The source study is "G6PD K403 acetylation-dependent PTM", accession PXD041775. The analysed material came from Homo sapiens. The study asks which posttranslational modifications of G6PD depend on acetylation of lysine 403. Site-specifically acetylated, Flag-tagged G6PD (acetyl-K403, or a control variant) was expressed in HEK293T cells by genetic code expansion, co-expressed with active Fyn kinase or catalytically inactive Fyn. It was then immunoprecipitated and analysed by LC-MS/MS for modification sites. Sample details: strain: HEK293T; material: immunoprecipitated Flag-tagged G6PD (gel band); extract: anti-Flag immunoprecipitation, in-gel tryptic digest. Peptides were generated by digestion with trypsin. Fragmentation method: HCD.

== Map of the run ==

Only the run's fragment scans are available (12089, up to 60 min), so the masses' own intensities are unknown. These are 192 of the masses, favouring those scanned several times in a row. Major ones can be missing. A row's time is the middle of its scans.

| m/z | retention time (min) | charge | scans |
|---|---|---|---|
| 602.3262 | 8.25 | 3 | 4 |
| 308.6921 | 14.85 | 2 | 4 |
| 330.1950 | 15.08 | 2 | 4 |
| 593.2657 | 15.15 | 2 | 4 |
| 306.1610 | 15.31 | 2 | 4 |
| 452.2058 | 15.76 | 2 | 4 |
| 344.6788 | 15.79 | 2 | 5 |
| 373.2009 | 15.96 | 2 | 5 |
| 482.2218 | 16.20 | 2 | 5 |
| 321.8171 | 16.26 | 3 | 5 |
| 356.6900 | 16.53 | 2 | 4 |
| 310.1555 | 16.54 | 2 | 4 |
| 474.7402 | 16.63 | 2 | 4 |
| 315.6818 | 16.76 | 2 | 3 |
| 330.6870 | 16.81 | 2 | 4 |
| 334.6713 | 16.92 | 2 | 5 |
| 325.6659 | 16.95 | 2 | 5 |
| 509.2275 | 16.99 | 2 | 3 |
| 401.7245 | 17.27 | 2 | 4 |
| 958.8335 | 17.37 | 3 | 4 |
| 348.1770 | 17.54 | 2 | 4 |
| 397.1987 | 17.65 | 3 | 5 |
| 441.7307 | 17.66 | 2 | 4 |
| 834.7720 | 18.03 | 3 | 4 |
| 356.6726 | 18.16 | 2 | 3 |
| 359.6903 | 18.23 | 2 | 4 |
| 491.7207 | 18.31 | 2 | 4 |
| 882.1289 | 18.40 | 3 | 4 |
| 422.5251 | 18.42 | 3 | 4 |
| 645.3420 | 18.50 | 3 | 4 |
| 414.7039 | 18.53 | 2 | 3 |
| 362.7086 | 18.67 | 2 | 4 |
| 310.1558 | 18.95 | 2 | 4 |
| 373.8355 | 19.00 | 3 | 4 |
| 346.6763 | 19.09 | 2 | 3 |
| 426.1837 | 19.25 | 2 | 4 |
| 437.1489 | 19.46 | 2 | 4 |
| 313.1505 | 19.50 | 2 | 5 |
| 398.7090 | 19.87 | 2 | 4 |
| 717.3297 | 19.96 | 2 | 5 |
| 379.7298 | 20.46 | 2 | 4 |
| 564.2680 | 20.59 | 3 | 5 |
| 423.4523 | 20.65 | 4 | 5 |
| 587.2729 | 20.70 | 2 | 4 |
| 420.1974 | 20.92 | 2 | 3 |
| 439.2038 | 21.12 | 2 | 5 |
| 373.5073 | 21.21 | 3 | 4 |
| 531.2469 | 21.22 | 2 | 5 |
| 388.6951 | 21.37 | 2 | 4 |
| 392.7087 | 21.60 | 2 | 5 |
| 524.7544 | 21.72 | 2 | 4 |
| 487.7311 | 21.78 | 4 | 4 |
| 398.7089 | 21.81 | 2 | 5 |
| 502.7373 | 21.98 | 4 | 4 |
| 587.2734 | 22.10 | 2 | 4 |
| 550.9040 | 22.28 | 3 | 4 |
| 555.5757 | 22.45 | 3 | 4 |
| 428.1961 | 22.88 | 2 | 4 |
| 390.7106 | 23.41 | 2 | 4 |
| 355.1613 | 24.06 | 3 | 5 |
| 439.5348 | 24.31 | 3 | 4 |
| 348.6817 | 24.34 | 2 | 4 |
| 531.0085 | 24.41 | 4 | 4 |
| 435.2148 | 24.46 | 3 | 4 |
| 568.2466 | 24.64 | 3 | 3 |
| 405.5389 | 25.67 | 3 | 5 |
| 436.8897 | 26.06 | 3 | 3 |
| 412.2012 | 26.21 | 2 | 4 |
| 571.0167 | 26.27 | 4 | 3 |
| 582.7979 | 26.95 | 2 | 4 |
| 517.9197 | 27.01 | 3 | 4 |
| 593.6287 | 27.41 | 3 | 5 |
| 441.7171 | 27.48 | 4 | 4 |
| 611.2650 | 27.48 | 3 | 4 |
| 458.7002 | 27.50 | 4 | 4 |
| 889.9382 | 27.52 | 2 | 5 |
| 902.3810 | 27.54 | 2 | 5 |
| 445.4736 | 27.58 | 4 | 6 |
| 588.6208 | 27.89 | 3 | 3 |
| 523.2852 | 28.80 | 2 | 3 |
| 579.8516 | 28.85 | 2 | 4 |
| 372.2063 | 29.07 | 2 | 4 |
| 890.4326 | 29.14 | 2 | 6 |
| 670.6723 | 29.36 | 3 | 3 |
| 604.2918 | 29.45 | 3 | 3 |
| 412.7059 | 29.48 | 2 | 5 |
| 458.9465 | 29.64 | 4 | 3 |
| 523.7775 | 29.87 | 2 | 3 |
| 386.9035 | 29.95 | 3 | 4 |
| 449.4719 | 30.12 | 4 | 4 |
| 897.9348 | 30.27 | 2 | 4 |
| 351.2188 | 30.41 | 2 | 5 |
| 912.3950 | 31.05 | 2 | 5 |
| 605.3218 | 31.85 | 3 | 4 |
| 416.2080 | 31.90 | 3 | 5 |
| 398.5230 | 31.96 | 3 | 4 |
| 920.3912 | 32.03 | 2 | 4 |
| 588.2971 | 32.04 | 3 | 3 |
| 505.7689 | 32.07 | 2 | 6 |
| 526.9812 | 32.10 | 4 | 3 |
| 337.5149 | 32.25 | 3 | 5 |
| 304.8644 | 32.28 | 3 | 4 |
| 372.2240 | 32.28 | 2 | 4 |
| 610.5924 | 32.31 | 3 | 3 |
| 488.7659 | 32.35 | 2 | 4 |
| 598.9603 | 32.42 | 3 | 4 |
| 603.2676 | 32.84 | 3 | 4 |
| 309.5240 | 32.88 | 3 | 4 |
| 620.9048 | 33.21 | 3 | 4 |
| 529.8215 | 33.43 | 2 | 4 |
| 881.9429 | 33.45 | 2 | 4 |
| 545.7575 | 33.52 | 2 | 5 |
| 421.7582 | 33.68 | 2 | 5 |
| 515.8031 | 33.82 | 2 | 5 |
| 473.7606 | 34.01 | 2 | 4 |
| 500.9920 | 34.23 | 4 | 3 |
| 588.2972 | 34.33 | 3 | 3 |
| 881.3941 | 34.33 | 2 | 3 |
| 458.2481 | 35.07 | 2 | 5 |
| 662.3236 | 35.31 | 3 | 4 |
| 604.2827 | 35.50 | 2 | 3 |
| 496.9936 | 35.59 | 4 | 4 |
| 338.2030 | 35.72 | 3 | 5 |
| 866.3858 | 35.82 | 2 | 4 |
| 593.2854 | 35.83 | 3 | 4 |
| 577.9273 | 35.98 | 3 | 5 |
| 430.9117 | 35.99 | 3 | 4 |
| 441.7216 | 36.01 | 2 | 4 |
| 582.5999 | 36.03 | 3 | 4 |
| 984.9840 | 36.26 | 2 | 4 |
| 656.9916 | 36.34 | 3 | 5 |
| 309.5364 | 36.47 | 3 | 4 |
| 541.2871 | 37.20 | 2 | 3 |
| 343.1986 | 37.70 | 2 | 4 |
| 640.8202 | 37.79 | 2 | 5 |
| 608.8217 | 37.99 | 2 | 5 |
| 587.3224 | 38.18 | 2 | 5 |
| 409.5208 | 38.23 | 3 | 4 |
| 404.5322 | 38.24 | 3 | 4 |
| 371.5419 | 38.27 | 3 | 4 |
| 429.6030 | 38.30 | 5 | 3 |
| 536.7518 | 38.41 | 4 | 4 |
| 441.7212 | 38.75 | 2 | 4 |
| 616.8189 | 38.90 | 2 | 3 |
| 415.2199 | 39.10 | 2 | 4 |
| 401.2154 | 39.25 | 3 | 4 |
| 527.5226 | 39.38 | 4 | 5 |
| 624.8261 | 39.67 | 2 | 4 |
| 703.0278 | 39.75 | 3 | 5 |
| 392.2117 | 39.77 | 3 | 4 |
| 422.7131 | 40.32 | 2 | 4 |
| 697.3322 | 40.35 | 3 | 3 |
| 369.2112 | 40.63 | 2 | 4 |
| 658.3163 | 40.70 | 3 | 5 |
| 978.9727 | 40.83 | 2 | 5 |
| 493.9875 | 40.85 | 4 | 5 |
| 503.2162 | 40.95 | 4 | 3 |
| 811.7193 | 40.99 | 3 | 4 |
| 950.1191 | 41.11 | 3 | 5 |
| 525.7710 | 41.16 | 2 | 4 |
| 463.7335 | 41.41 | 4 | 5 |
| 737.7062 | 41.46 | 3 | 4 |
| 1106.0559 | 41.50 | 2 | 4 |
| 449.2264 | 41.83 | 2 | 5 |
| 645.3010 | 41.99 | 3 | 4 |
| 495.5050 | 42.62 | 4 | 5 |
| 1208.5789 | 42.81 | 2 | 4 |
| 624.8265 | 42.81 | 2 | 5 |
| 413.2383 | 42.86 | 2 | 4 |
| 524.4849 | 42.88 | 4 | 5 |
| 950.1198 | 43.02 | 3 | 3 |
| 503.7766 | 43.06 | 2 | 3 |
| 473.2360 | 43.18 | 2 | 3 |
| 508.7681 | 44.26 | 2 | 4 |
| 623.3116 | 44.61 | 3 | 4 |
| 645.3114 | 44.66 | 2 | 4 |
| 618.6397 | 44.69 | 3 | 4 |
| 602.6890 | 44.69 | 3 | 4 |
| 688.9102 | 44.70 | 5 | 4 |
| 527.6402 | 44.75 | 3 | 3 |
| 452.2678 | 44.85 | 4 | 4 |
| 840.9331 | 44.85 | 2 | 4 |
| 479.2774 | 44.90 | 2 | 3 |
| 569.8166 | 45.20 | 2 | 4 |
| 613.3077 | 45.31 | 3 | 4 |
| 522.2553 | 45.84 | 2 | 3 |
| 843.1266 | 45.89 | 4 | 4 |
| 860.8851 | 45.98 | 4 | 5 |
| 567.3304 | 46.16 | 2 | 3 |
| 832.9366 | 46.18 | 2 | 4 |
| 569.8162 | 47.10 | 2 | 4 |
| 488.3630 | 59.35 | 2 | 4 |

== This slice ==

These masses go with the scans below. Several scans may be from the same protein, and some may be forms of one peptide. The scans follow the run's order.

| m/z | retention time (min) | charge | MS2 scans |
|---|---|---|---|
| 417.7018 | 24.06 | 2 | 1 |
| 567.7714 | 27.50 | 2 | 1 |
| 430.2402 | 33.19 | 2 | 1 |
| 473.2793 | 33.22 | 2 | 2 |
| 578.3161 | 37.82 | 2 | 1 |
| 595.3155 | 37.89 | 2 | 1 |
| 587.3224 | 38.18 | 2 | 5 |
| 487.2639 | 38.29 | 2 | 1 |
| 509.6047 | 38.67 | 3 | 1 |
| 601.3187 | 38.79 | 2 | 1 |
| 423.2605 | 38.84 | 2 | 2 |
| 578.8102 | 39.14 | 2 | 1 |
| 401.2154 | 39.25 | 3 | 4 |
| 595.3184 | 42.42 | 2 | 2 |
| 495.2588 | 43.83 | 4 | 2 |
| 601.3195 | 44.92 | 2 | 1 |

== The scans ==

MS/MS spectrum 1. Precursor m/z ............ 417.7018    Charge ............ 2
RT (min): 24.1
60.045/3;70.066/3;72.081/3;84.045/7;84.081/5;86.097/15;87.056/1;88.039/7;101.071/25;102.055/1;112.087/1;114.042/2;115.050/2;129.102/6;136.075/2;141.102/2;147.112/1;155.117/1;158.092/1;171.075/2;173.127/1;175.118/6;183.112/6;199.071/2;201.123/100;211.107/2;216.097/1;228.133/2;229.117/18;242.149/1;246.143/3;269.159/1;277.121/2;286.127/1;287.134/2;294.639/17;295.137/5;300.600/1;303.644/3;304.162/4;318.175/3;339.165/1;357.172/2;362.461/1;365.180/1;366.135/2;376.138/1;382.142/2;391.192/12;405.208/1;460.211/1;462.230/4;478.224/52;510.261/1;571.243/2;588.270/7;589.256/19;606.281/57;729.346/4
Interpretation: unassigned

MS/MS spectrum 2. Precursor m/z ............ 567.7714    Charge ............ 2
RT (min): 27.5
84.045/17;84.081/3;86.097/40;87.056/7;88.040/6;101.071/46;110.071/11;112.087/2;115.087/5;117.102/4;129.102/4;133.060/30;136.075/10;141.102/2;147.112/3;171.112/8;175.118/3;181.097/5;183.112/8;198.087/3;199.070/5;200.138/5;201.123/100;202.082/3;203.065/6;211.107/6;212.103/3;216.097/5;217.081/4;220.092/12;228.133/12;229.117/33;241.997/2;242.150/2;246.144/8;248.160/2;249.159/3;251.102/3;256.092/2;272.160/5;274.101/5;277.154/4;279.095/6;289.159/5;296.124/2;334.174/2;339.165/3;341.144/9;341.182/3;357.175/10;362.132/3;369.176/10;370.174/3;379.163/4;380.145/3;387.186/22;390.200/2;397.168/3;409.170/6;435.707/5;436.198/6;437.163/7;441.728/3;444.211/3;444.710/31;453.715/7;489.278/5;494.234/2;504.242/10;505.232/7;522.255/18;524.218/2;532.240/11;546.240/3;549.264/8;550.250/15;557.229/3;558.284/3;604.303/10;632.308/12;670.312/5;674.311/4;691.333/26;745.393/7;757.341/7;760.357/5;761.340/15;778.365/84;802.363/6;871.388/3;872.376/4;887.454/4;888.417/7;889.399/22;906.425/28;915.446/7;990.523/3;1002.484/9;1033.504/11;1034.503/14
Interpretation: DLQSSDRLSN, 99%
Ion assignments: 201.123 (a2), 778.365 (y7), 101.071 (imm(Q)), 86.097 (imm(L/I)), 229.117 (b2), 444.710 (y8-H2O++), 133.060 (y1), 906.425 (y8), 691.333 (y6), 889.399 (y8-NH3), 84.045 (imm(Q-NH3)), 761.340 (y7-NH3), 220.092 (y2), 604.303 (y5), 357.175 (b3), 1002.484 (b9), 453.715 (y8++), 888.417 (y8-H2O), 915.446 (b8), 87.056 (imm(N)), 203.065 (y2-NH3), 88.040 (a1), 211.107 (b2-H2O), 802.363 (b7), 216.097 (internal QS), 489.278 (y4), 760.357 (y7-H2O), 887.454 (a8), 674.311 (y6-NH3), 198.087 (internal QS-H2O), 444.211 (b4), 339.165 (b3-H2O), 202.082 (y2-H2O), 112.087 (imm(R-NH3)), 242.150 (internal LQ)

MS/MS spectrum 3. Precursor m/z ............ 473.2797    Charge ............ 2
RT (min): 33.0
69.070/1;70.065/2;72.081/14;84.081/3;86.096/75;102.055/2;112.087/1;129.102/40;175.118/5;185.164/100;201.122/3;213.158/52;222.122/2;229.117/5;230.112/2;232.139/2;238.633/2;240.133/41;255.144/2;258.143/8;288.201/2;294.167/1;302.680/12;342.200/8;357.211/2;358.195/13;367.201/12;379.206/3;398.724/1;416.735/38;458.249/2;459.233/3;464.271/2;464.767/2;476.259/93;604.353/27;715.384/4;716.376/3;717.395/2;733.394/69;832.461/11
Interpretation: IVEKPFGR, 99%
Ion assignments: 185.164 (a2), 476.259 (y4), 86.096 (imm(L/I)), 733.394 (y6), 213.158 (b2), 240.133 (internal EK-H2O), 416.735 (y7++), 604.353 (y5), 72.081 (imm(V)), 358.195 (y6-H2O++), 367.201 (y6++), 302.680 (y5++), 832.461 (y7), 258.143 (internal EK), 342.200 (b3), 175.118 (y1), 229.117 (internal VE), 715.384 (y6-H2O), 84.081 (imm(K-NH3)), 201.122 (internal VE-CO), 379.206 (y3), 459.233 (y4-NH3), 232.139 (y2), 357.211 (internal VEK), 70.065 (imm(P)), 238.633 (y4++), 464.271 (prec-H2O++), 464.767 (prec-NH3++), 102.055 (imm(E)), 458.249 (y4-H2O), 294.167 (y5-NH3++), 112.087 (imm(R-NH3))

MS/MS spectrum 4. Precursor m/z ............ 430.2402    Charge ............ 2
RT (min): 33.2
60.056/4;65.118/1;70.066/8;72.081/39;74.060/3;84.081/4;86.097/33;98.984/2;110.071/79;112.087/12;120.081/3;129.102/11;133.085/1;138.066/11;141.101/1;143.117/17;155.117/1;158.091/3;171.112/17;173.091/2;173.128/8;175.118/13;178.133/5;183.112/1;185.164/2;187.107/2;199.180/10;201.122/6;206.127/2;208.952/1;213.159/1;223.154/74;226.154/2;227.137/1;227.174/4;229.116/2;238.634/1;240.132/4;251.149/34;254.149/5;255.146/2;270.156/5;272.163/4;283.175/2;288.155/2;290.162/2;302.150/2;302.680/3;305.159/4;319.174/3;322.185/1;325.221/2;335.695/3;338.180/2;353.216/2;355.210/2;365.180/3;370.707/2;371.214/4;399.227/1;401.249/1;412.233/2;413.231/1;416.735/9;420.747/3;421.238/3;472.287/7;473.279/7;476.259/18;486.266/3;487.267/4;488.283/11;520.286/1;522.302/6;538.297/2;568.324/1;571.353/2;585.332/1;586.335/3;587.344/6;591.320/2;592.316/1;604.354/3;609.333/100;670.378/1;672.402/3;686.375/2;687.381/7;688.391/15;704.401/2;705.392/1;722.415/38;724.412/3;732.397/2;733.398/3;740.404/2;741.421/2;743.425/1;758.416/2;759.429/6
Interpretation: HISSLFR, 90%
Ion assignments: 609.333 (y5), 110.071 (imm(H)), 223.154 (a2), 722.415 (y6), 251.149 (b2), 86.097 (imm(L/I)), 175.118 (y1), 112.087 (imm(R-NH3)), 173.128 (internal IS-CO), 201.122 (internal IS), 522.302 (y4), 305.159 (y2-NH3), 421.238 (prec-H2O++), 120.081 (imm(F)), 158.091 (y1-NH3), 591.320 (y5-H2O), 338.180 (b3), 288.155 (internal ISS), 538.297 (b5), 704.401 (y6-H2O), 183.112 (internal IS-H2O), 705.392 (y6-NH3), 520.286 (b5-H2O), 322.185 (y2)

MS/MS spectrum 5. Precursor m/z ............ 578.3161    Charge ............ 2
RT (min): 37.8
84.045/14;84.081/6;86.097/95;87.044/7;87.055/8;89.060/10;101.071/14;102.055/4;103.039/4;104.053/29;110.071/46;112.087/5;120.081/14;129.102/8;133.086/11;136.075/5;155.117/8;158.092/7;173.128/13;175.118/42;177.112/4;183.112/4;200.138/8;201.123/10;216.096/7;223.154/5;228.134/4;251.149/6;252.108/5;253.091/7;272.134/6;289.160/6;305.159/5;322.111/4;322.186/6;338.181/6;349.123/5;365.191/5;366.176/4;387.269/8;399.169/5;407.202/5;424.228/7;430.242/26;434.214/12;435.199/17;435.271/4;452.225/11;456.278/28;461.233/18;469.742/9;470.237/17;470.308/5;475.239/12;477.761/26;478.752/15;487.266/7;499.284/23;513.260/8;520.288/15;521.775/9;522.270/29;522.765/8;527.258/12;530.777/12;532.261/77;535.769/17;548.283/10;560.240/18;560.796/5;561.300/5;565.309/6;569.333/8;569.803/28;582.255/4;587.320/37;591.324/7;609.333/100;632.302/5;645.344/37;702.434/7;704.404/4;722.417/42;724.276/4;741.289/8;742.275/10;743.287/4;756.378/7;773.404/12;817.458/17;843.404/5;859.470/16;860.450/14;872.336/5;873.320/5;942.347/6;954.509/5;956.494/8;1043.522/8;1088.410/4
Relative to scan 4, this peptide measures about 296.15 Da heavier. The peaks in common include scan 4's y1, y2, y5 and y6.
Interpretation: LS(-h2o)NHISSLFR, 75%
Ion assignments: 609.333 (y5), 86.097 (imm(L/I)), 110.071 (imm(H)), 722.417 (y6), 175.118 (y1), 569.803 (prec-NH3++), 430.242 (y7++), 859.470 (y7), 478.752 (y8-NH3++), 120.081 (imm(F)), 434.214 (b4), 452.225 (internal NHIS), 521.775 (y9++), 513.260 (y9-NH3++), 155.117 (a2), 87.055 (imm(N)), 956.494 (y8-NH3), 158.092 (y1-NH3), 591.324 (y5-H2O), 487.266 (y8++), 322.186 (y2), 338.181 (internal HIS), 305.159 (y2-NH3), 112.087 (imm(R-NH3)), 365.191 (internal NHI), 435.271 (y3), 704.404 (y6-H2O), 183.112 (b2)

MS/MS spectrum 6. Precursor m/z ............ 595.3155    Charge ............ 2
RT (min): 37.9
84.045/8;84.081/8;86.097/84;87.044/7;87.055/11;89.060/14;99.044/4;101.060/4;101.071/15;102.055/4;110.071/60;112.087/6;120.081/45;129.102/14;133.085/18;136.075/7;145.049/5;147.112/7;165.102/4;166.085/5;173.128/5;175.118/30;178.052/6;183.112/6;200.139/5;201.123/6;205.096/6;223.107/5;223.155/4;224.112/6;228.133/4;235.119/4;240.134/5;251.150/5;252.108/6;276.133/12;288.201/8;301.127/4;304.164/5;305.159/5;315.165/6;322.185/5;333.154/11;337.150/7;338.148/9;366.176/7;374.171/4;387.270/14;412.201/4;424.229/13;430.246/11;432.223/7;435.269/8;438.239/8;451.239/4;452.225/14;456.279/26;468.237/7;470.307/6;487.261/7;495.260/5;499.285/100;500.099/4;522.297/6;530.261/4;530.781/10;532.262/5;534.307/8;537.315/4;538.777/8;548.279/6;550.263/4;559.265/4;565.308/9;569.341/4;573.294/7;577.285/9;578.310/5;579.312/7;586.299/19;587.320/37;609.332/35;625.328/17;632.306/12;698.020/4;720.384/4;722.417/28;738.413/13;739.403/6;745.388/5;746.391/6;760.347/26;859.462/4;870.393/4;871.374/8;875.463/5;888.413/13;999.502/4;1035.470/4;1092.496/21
Interpretation: none found

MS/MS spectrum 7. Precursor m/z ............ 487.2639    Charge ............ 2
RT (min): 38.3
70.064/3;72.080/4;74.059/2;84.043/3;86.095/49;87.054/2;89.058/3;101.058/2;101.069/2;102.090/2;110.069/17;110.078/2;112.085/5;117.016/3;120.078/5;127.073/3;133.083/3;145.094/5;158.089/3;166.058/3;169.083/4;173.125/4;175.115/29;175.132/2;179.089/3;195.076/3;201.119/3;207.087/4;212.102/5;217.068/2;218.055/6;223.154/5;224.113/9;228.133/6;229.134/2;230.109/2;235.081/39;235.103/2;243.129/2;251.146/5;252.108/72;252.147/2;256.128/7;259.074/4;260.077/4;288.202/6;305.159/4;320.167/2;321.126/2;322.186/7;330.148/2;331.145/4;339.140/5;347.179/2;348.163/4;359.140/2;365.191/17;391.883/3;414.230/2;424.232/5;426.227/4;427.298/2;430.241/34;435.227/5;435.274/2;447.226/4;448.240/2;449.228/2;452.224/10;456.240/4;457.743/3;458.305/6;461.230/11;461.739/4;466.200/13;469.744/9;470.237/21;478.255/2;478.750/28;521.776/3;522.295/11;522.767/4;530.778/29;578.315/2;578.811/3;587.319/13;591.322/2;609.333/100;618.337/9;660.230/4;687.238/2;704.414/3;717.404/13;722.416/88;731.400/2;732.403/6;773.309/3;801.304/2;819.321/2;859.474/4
Compared with scan 4, this peptide measures about 114.05 Da heavier. The peaks in common include that scan's y1, y2, y4, y5 and y6. Shifted by that mass: that scan's b2 to 365.191 (b3 here), b3 to 452.224 (b4 here).
Interpretation: NHISSLFR, 99%
Ion assignments: 609.333 (y5), 722.416 (y6), 252.108 (b2), 86.095 (imm(L/I)), 235.081 (b2-NH3), 430.241 (y7++), 175.115 (y1), 478.750 (prec-NH3++), 110.069 (imm(H)), 365.191 (b3), 522.295 (y4), 452.224 (b4), 224.113 (a2), 322.186 (y2), 424.232 (a4), 120.078 (imm(F)), 112.085 (imm(R-NH3)), 859.474 (y7), 348.163 (b3-NH3), 305.159 (y2-NH3), 347.179 (b3-H2O), 478.255 (prec-H2O++), 87.054 (a1), 591.322 (y5-H2O), 435.274 (y3)

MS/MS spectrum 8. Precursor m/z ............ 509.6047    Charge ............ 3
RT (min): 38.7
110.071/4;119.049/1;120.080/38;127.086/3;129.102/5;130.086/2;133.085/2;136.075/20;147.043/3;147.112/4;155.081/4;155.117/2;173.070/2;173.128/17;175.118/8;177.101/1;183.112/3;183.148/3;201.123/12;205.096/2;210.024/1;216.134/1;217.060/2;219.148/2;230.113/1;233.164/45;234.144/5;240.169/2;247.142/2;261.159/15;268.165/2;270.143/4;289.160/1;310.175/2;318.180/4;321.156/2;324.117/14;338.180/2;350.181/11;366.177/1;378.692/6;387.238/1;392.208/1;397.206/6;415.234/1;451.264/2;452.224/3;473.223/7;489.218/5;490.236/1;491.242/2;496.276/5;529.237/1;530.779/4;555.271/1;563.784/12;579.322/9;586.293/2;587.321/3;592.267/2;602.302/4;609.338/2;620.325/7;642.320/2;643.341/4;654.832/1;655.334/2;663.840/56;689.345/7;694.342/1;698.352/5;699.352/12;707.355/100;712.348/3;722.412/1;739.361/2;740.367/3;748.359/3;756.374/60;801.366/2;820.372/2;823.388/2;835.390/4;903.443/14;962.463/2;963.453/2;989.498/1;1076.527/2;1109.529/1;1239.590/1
Interpretation: ISSLFREDQIYR, 99%
Ion assignments: 707.355 (y11++), 663.840 (y10++), 233.164 (internal LF-CO), 120.080 (imm(F)), 136.075 (imm(Y)), 173.128 (a2), 261.159 (internal LF), 201.123 (b2), 563.784 (y8++), 579.322 (y4), 175.118 (y1), 620.325 (y9++), 698.352 (y11-H2O++), 270.143 (b3-H2O), 183.112 (b2-H2O), 338.180 (y2), 321.156 (y2-NH3), 655.334 (y10-NH3++), 823.388 (y6), 962.463 (y7-NH3), 1076.527 (b9), 451.264 (y3), 529.237 (internal REDQ), 654.832 (y10-H2O++), 555.271 (y8-NH3++), 1109.529 (y8-NH3), 694.342 (y5)

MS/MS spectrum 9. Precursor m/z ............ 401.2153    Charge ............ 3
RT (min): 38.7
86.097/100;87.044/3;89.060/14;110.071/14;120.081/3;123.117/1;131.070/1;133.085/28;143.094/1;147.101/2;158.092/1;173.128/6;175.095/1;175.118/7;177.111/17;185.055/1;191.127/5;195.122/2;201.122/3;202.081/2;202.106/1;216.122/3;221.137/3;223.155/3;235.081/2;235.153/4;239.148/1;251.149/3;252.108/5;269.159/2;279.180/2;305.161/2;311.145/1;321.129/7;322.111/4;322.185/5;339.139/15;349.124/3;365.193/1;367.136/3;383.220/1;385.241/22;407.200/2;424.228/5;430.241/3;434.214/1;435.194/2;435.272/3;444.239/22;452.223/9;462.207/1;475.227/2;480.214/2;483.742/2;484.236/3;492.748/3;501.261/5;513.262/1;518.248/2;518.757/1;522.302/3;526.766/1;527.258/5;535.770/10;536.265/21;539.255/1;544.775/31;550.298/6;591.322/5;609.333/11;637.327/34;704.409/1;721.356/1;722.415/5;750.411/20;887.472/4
Relative to scan 7, this peptide measures about 228.11 Da heavier. Shared peaks include that scan's y1, y2 and y3. Moved by the same mass: that scan's y4 to 750.411 (y6 here).
Interpretation: LSNHISS(fo)LFR, 60%; LSNHIS(fo)SLFR, 25%
Ion assignments (top candidate): 86.097 (imm(L/I)), 637.327 (y5), 544.775 (y9++), 444.239 (y7++), 536.265 (y9-NH3++), 750.411 (y6), 339.139 (internal SNH), 110.071 (imm(H)), 535.770 (y9-H2O++), 452.223 (b4), 175.118 (y1), 321.129 (internal SNH-H2O), 173.128 (a2), 550.298 (y4), 322.185 (y2), 252.108 (internal NH), 424.228 (a4), 501.261 (y8++), 887.472 (y7), 492.748 (y8-NH3++), 120.081 (imm(F)), 201.122 (b2), 251.149 (internal HI), 435.272 (y3), 223.155 (internal HI-CO), 202.081 (internal SN), 305.161 (y2-NH3), 435.194 (b4-NH3), 365.193 (internal NHI), 158.092 (y1-NH3), 434.214 (b4-H2O)

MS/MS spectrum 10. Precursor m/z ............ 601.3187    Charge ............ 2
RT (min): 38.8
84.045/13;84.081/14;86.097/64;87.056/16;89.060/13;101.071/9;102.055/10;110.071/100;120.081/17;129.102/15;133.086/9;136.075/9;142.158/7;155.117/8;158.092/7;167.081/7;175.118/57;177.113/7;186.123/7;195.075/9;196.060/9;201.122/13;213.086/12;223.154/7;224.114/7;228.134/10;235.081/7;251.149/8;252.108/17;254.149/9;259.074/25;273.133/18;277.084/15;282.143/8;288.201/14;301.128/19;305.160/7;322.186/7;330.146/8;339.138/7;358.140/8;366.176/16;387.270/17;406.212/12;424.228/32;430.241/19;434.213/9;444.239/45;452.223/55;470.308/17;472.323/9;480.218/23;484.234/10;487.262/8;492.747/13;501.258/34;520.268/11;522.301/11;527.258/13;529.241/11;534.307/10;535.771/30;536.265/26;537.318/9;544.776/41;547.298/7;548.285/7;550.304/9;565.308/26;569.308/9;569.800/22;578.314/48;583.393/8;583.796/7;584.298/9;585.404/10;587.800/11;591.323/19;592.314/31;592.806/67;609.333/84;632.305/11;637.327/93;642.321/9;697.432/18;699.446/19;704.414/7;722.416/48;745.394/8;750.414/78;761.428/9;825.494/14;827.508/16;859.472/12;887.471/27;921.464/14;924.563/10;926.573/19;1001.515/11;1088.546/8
Compared with scan 7, this peptide measures about 228.11 Da heavier. Shared peaks include that scan's y1, y2 and y4.
Interpretation: LSNHIS(fo)SLFR, 70%; LSNHISS(fo)LFR, 20%
Ion assignments (top candidate): 110.071 (imm(H)), 637.327 (y5), 750.414 (y6), 592.806 (prec-NH3++), 86.097 (imm(L/I)), 175.118 (y1), 452.223 (b4), 444.239 (y7++), 544.776 (y9++), 501.258 (y8++), 424.228 (a4), 592.314 (prec-H2O++), 535.771 (y9-H2O++), 887.471 (y7), 565.308 (b5), 536.265 (y9-NH3++), 480.218 (internal NHIS(fo)), 252.108 (internal NH), 120.081 (imm(F)), 87.056 (imm(N)), 366.176 (internal HIS(fo)), 492.747 (y8-NH3++), 201.122 (b2), 1001.515 (y8), 522.301 (y4), 434.213 (b4-H2O), 251.149 (internal HI), 1088.546 (y9), 224.114 (internal NH-CO), 158.092 (y1-NH3), 339.138 (internal SNH), 223.154 (internal HI-CO), 305.160 (y2-NH3), 548.285 (b5-NH3), 322.186 (y2), 547.298 (b5-H2O)

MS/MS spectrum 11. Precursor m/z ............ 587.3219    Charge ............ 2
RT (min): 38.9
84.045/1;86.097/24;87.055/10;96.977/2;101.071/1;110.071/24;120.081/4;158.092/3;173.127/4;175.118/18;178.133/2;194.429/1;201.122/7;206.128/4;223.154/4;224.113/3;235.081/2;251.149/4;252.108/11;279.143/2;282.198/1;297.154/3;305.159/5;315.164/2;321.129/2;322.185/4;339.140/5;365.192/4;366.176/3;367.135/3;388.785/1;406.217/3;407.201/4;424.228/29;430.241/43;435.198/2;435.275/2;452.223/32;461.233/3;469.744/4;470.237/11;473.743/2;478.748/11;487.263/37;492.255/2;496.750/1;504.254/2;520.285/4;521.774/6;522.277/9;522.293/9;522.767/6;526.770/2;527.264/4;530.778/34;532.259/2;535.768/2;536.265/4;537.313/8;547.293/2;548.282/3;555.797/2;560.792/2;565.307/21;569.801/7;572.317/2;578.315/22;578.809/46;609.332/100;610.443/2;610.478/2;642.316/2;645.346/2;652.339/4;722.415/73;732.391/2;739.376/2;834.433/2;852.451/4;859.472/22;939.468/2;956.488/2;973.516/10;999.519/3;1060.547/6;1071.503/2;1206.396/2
Against scan 7, the neutral mass is about 200.12 Da heavier. Shared peaks include that scan's y1, y2, y5, y6, y7 and y7++. Shifted by that mass: that scan's b2 to 452.223 (b4 here), b3 to 565.307 (b5 here), b4 to 652.339 (b6 here).
Interpretation: LSNHISSLFR, 99%
Ion assignments: 609.332 (y5), 722.415 (y6), 578.809 (prec-NH3++), 430.241 (y7++), 487.263 (y8++), 530.778 (y9++), 452.223 (b4), 424.228 (a4), 86.097 (imm(L/I)), 110.071 (imm(H)), 859.472 (y7), 578.315 (prec-H2O++), 565.307 (b5), 175.118 (y1), 478.748 (y8-NH3++), 252.108 (internal NH), 87.055 (imm(N)), 973.516 (y8), 537.313 (a5), 201.122 (b2), 1060.547 (y9), 521.774 (y9-H2O++), 339.140 (internal SNH), 305.159 (y2-NH3), 173.127 (a2), 322.185 (y2), 120.081 (imm(F)), 365.192 (internal NHI), 652.339 (b6), 251.149 (internal HI), 852.451 (b8), 223.154 (internal HI-CO), 548.282 (b5-NH3), 224.113 (internal NH-CO), 297.154 (b3-H2O), 158.092 (y1-NH3), 999.519 (b9), 435.198 (b4-NH3), 547.293 (b5-H2O), 739.376 (b7), 315.164 (b3), 321.129 (internal SNH-H2O), 956.488 (y8-NH3)

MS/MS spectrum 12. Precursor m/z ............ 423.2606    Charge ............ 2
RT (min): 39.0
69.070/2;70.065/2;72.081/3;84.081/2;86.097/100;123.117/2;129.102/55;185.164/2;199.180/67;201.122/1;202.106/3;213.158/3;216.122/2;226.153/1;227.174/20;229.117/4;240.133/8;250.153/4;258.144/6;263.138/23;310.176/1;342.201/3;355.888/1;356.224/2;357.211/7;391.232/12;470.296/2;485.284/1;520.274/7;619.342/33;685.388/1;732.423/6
Interpretation: IIVEKPF, 99%
Ion assignments: 86.097 (imm(L/I)), 199.180 (a2), 619.342 (y5), 263.138 (y2), 227.174 (b2), 391.232 (y3), 240.133 (internal EK-H2O), 357.211 (internal VEK), 520.274 (y4), 258.144 (internal EK), 732.423 (y6), 229.117 (internal VE), 72.081 (imm(V)), 213.158 (internal IV), 342.201 (internal IVE), 84.081 (imm(K-NH3)), 185.164 (internal IV-CO), 470.296 (internal IVEK), 70.065 (imm(P)), 226.153 (internal KP), 310.176 (y5++), 201.122 (internal VE-CO)

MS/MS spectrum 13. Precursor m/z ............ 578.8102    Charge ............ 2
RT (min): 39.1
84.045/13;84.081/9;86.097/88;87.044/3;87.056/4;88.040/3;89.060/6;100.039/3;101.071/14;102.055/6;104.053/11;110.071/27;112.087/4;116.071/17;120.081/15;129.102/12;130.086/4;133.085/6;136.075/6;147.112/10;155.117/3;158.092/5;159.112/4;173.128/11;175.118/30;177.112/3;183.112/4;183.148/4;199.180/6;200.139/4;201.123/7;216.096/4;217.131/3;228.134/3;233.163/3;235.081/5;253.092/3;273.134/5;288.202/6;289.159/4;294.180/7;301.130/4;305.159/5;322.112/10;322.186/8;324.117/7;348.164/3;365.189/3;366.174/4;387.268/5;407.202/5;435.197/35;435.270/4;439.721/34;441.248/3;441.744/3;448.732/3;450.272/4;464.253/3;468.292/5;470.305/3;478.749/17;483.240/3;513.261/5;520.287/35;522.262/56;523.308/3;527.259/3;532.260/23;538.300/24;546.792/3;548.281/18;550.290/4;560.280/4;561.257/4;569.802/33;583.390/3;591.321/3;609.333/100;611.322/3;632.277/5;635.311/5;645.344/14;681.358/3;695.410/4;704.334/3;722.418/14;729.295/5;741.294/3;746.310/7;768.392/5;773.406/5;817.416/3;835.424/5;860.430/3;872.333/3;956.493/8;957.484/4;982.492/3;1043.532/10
Relative to scan 11, this peptide measures about 17.02 Da lighter. Recurring here: scan 11's b2, y1, y2, y5 and y6. Moved by the same mass: that scan's b4 to 435.197, b5 to 548.281, b6 to 635.311, b8 to 835.424, b9 to 982.492.
Interpretation: LSN(-nh3)HISSLFR, 75%
Ion assignments: 609.333 (y5), 86.097 (imm(L/I)), 522.262 (y9++), 435.197 (b4), 520.287 (a5), 569.802 (prec-H2O++), 175.118 (y1), 110.071 (imm(H)), 548.281 (b5), 478.749 (y8++), 120.081 (imm(F)), 722.418 (y6), 173.128 (a2), 1043.532 (y9), 322.112 (internal SN(-nh3)H), 322.186 (y2), 956.493 (y8), 201.123 (b2), 635.311 (b6), 158.092 (y1-NH3), 513.261 (y9-H2O++), 235.081 (internal N(-nh3)H), 835.424 (b8), 305.159 (y2-NH3), 407.202 (a4), 183.112 (b2-H2O), 112.087 (imm(R-NH3)), 435.270 (y3), 348.164 (internal N(-nh3)HI), 817.416 (b8-H2O), 982.492 (b9), 591.321 (y5-H2O), 704.334 (b7-H2O), 483.240 (b9-NH3++)

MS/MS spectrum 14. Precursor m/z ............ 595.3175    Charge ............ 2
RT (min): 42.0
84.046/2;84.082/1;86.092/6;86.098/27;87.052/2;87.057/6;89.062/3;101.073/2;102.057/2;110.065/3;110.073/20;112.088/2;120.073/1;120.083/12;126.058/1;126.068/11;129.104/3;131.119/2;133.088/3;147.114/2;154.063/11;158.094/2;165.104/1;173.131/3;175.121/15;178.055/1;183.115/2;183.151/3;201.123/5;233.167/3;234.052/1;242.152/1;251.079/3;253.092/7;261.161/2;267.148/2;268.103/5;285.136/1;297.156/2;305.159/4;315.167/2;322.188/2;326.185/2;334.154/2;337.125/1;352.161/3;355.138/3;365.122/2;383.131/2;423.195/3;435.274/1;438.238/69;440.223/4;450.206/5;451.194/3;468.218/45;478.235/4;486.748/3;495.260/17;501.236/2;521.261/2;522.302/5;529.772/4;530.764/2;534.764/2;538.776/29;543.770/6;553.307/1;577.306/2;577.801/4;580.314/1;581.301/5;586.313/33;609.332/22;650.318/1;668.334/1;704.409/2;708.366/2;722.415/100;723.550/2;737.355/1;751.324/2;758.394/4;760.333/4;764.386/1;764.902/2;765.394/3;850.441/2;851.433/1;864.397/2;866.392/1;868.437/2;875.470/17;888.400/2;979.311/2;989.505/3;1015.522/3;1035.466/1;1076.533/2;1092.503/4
Against scan 11, the neutral mass is about 15.99 Da heavier. Recurring here: that scan's b2, b3, y1, y2, y5 and y6. Moved by the same mass: that scan's b4 to 468.218, b5 to 581.301, b6 to 668.334, b8 to 868.437, b9 to 1015.522.
Interpretation: LSNH(ox)ISSLFR, 90%
Ion assignments: 722.415 (y6), 438.238 (y7++), 468.218 (b4), 586.313 (prec-H2O++), 538.776 (y9++), 86.098 (imm(L/I)), 609.332 (y5), 110.073 (imm(H)), 875.470 (y7), 495.260 (y8++), 175.121 (y1), 120.083 (imm(F)), 268.103 (internal NH(ox)), 581.301 (b5), 522.302 (y4), 450.206 (b4-H2O), 201.123 (b2), 529.772 (y9-H2O++), 440.223 (a4), 305.159 (y2-NH3), 451.194 (b4-NH3), 486.748 (y8-NH3++), 1015.522 (b9), 173.131 (a2), 989.505 (y8), 355.138 (internal SNH(ox)), 158.094 (y1-NH3), 868.437 (b8), 183.115 (b2-H2O), 1076.533 (y9), 850.441 (b8-H2O), 322.188 (y2), 297.156 (b3-H2O), 261.161 (internal LF), 315.167 (b3), 704.409 (y6-H2O), 435.274 (y3), 337.125 (internal SNH(ox)-H2O), 650.318 (b6-H2O), 553.307 (a5), 851.433 (b8-NH3), 737.355 (b7-H2O), 668.334 (b6)

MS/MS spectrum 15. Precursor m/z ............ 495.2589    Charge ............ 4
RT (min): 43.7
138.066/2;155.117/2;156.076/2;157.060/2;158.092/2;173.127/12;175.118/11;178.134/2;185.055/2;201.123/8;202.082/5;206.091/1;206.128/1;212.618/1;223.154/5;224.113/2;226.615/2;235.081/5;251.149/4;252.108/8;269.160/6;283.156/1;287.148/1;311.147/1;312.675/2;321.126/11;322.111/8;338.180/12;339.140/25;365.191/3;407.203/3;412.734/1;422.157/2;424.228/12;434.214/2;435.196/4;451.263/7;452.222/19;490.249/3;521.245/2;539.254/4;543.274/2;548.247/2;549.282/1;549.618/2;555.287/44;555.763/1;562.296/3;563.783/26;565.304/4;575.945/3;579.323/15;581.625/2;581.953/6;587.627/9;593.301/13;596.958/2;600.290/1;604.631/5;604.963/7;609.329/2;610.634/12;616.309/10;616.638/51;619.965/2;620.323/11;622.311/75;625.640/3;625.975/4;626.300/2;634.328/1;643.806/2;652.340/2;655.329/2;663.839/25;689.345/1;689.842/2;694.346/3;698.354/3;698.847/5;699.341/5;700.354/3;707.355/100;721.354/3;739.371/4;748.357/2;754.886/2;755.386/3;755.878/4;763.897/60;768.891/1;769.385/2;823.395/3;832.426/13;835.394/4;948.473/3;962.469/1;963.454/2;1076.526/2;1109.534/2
Against scan 8, this peptide measures about 451.21 Da heavier. Shared peaks include scan 8's y3, y4, y5, y6, y8++, y9++, y10++ and y11++.
Interpretation: LSNHISSLFREDQIYR, 99%
Ion assignments: 707.355 (y11++), 622.311 (y15+++), 763.897 (y12++), 555.287 (y13+++), 563.783 (y8++), 339.140 (internal SNH), 663.839 (y10++), 452.222 (b4), 579.323 (y4), 832.426 (y13++), 593.301 (y14+++), 424.228 (a4), 338.180 (y2), 173.127 (a2), 321.126 (internal SNH-H2O), 175.118 (y1), 620.323 (y9++), 201.123 (b2), 252.108 (internal NH), 451.263 (y3), 223.154 (internal HI-CO), 202.082 (internal SN), 698.847 (y11-NH3++), 435.196 (b4-NH3), 739.371 (b7), 251.149 (internal HI), 565.304 (b5), 721.354 (b7-H2O), 490.249 (y7++), 562.296 (y4-NH3), 823.395 (y6), 755.386 (y12-H2O++ 13C), 700.354 (b12++), 365.191 (internal NHI), 694.346 (y5), 698.354 (y11-H2O++), 754.886 (y12-H2O++), 224.113 (internal NH-CO), 434.214 (b4-H2O), 226.615 (b4++), 548.247 (internal FRED), 1109.534 (y8-NH3), 158.092 (y1-NH3), 652.340 (b6), 655.329 (y10-NH3++), 962.469 (y7-NH3), 634.328 (b6-H2O), 283.156 (b5++)

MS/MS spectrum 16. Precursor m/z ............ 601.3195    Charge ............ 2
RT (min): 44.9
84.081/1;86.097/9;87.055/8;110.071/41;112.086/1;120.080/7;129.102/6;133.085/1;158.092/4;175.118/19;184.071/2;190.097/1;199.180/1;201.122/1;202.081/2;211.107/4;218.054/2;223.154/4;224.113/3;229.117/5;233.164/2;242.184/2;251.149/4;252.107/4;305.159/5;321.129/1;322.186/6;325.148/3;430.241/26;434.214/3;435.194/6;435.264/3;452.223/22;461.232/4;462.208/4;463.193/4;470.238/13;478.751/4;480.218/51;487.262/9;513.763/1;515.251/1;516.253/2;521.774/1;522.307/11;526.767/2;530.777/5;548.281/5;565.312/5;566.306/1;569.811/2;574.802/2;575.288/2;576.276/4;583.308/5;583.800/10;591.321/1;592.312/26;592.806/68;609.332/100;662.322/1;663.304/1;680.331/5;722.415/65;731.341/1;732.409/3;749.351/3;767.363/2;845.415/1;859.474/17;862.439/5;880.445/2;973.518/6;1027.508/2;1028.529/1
Compared with scan 11, the neutral mass is about 28.00 Da heavier. The peaks in common include scan 11's y2, y5, y6, y7, y7++, y8, y8++ and y9++. Shifted by that mass: that scan's b2 to 229.117, b4 to 480.218, b6 to 680.331, b7 to 767.363, b8 to 880.445.
Interpretation: (fo)-LSNHISSLFR, 85%
Ion assignments: 609.332 (y5), 592.806 (prec-NH3++), 722.415 (y6), 480.218 (b4), 110.071 (imm(H)), 430.241 (y7++), 592.312 (prec-H2O++), 452.223 (a4), 175.118 (y1), 859.474 (y7), 86.097 (imm(L/I)), 487.262 (y8++), 87.055 (imm(N)), 120.080 (imm(F)), 322.186 (y2), 973.518 (y8), 530.777 (y9++), 305.159 (y2-NH3), 862.439 (b8-H2O), 680.331 (b6), 229.117 (b2), 576.276 (b5-NH3), 463.193 (b4-NH3), 158.092 (y1-NH3), 211.107 (b2-H2O), 462.208 (b4-H2O), 251.149 (internal HI), 223.154 (internal HI-CO), 252.107 (internal NH), 478.751 (y8-NH3++), 325.148 (b3-H2O), 224.113 (internal NH-CO), 749.351 (b7-H2O), 767.363 (b7), 880.445 (b8), 1027.508 (b9), 202.081 (internal SN), 184.071 (internal SN-H2O), 575.288 (b5-H2O), 591.321 (y5-H2O), 662.322 (b6-H2O), 201.122 (a2), 663.304 (b6-NH3), 112.086 (imm(R-NH3)), 521.774 (y9-H2O++)

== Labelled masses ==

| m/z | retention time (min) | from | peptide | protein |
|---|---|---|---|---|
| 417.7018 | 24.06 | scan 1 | no label | - |
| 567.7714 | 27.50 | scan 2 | DLQSSDRLSN | G6PD |
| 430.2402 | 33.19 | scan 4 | HISSLFR | G6PD |
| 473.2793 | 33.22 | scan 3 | IVEKPFGR | G6PD |
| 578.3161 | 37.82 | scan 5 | LS(-h2o)NHISSLFR (uncertain) | G6PD, if the peptide is right |
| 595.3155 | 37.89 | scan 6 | no label | - |
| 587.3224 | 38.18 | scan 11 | LSNHISSLFR | G6PD |
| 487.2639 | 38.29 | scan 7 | NHISSLFR | G6PD |
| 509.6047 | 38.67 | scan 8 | ISSLFREDQIYR | G6PD |
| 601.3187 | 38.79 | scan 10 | LSNHIS(fo)SLFR (site uncertain) | G6PD |
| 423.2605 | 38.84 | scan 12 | IIVEKPF | G6PD |
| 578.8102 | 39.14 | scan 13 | LSN(-nh3)HISSLFR (uncertain) | G6PD, if the peptide is right |
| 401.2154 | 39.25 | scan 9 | LSNHISS(fo)LFR (site uncertain) | G6PD |
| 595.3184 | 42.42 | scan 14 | LSNH(ox)ISSLFR | G6PD |
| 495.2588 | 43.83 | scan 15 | LSNHISSLFREDQIYR | G6PD |
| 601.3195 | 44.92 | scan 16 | (fo)-LSNHISSLFR | G6PD |

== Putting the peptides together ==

- Scans 2, 3, 4, 7, 8, 9, 10, 11, 12, 14, 15 and 16: 8 peptides of Glucose-6-phosphate 1-dehydrogenase (G6PD, P11413). These scans cover residues 167-198 of its 515 residues. Scans 5 and 13 may belong here too.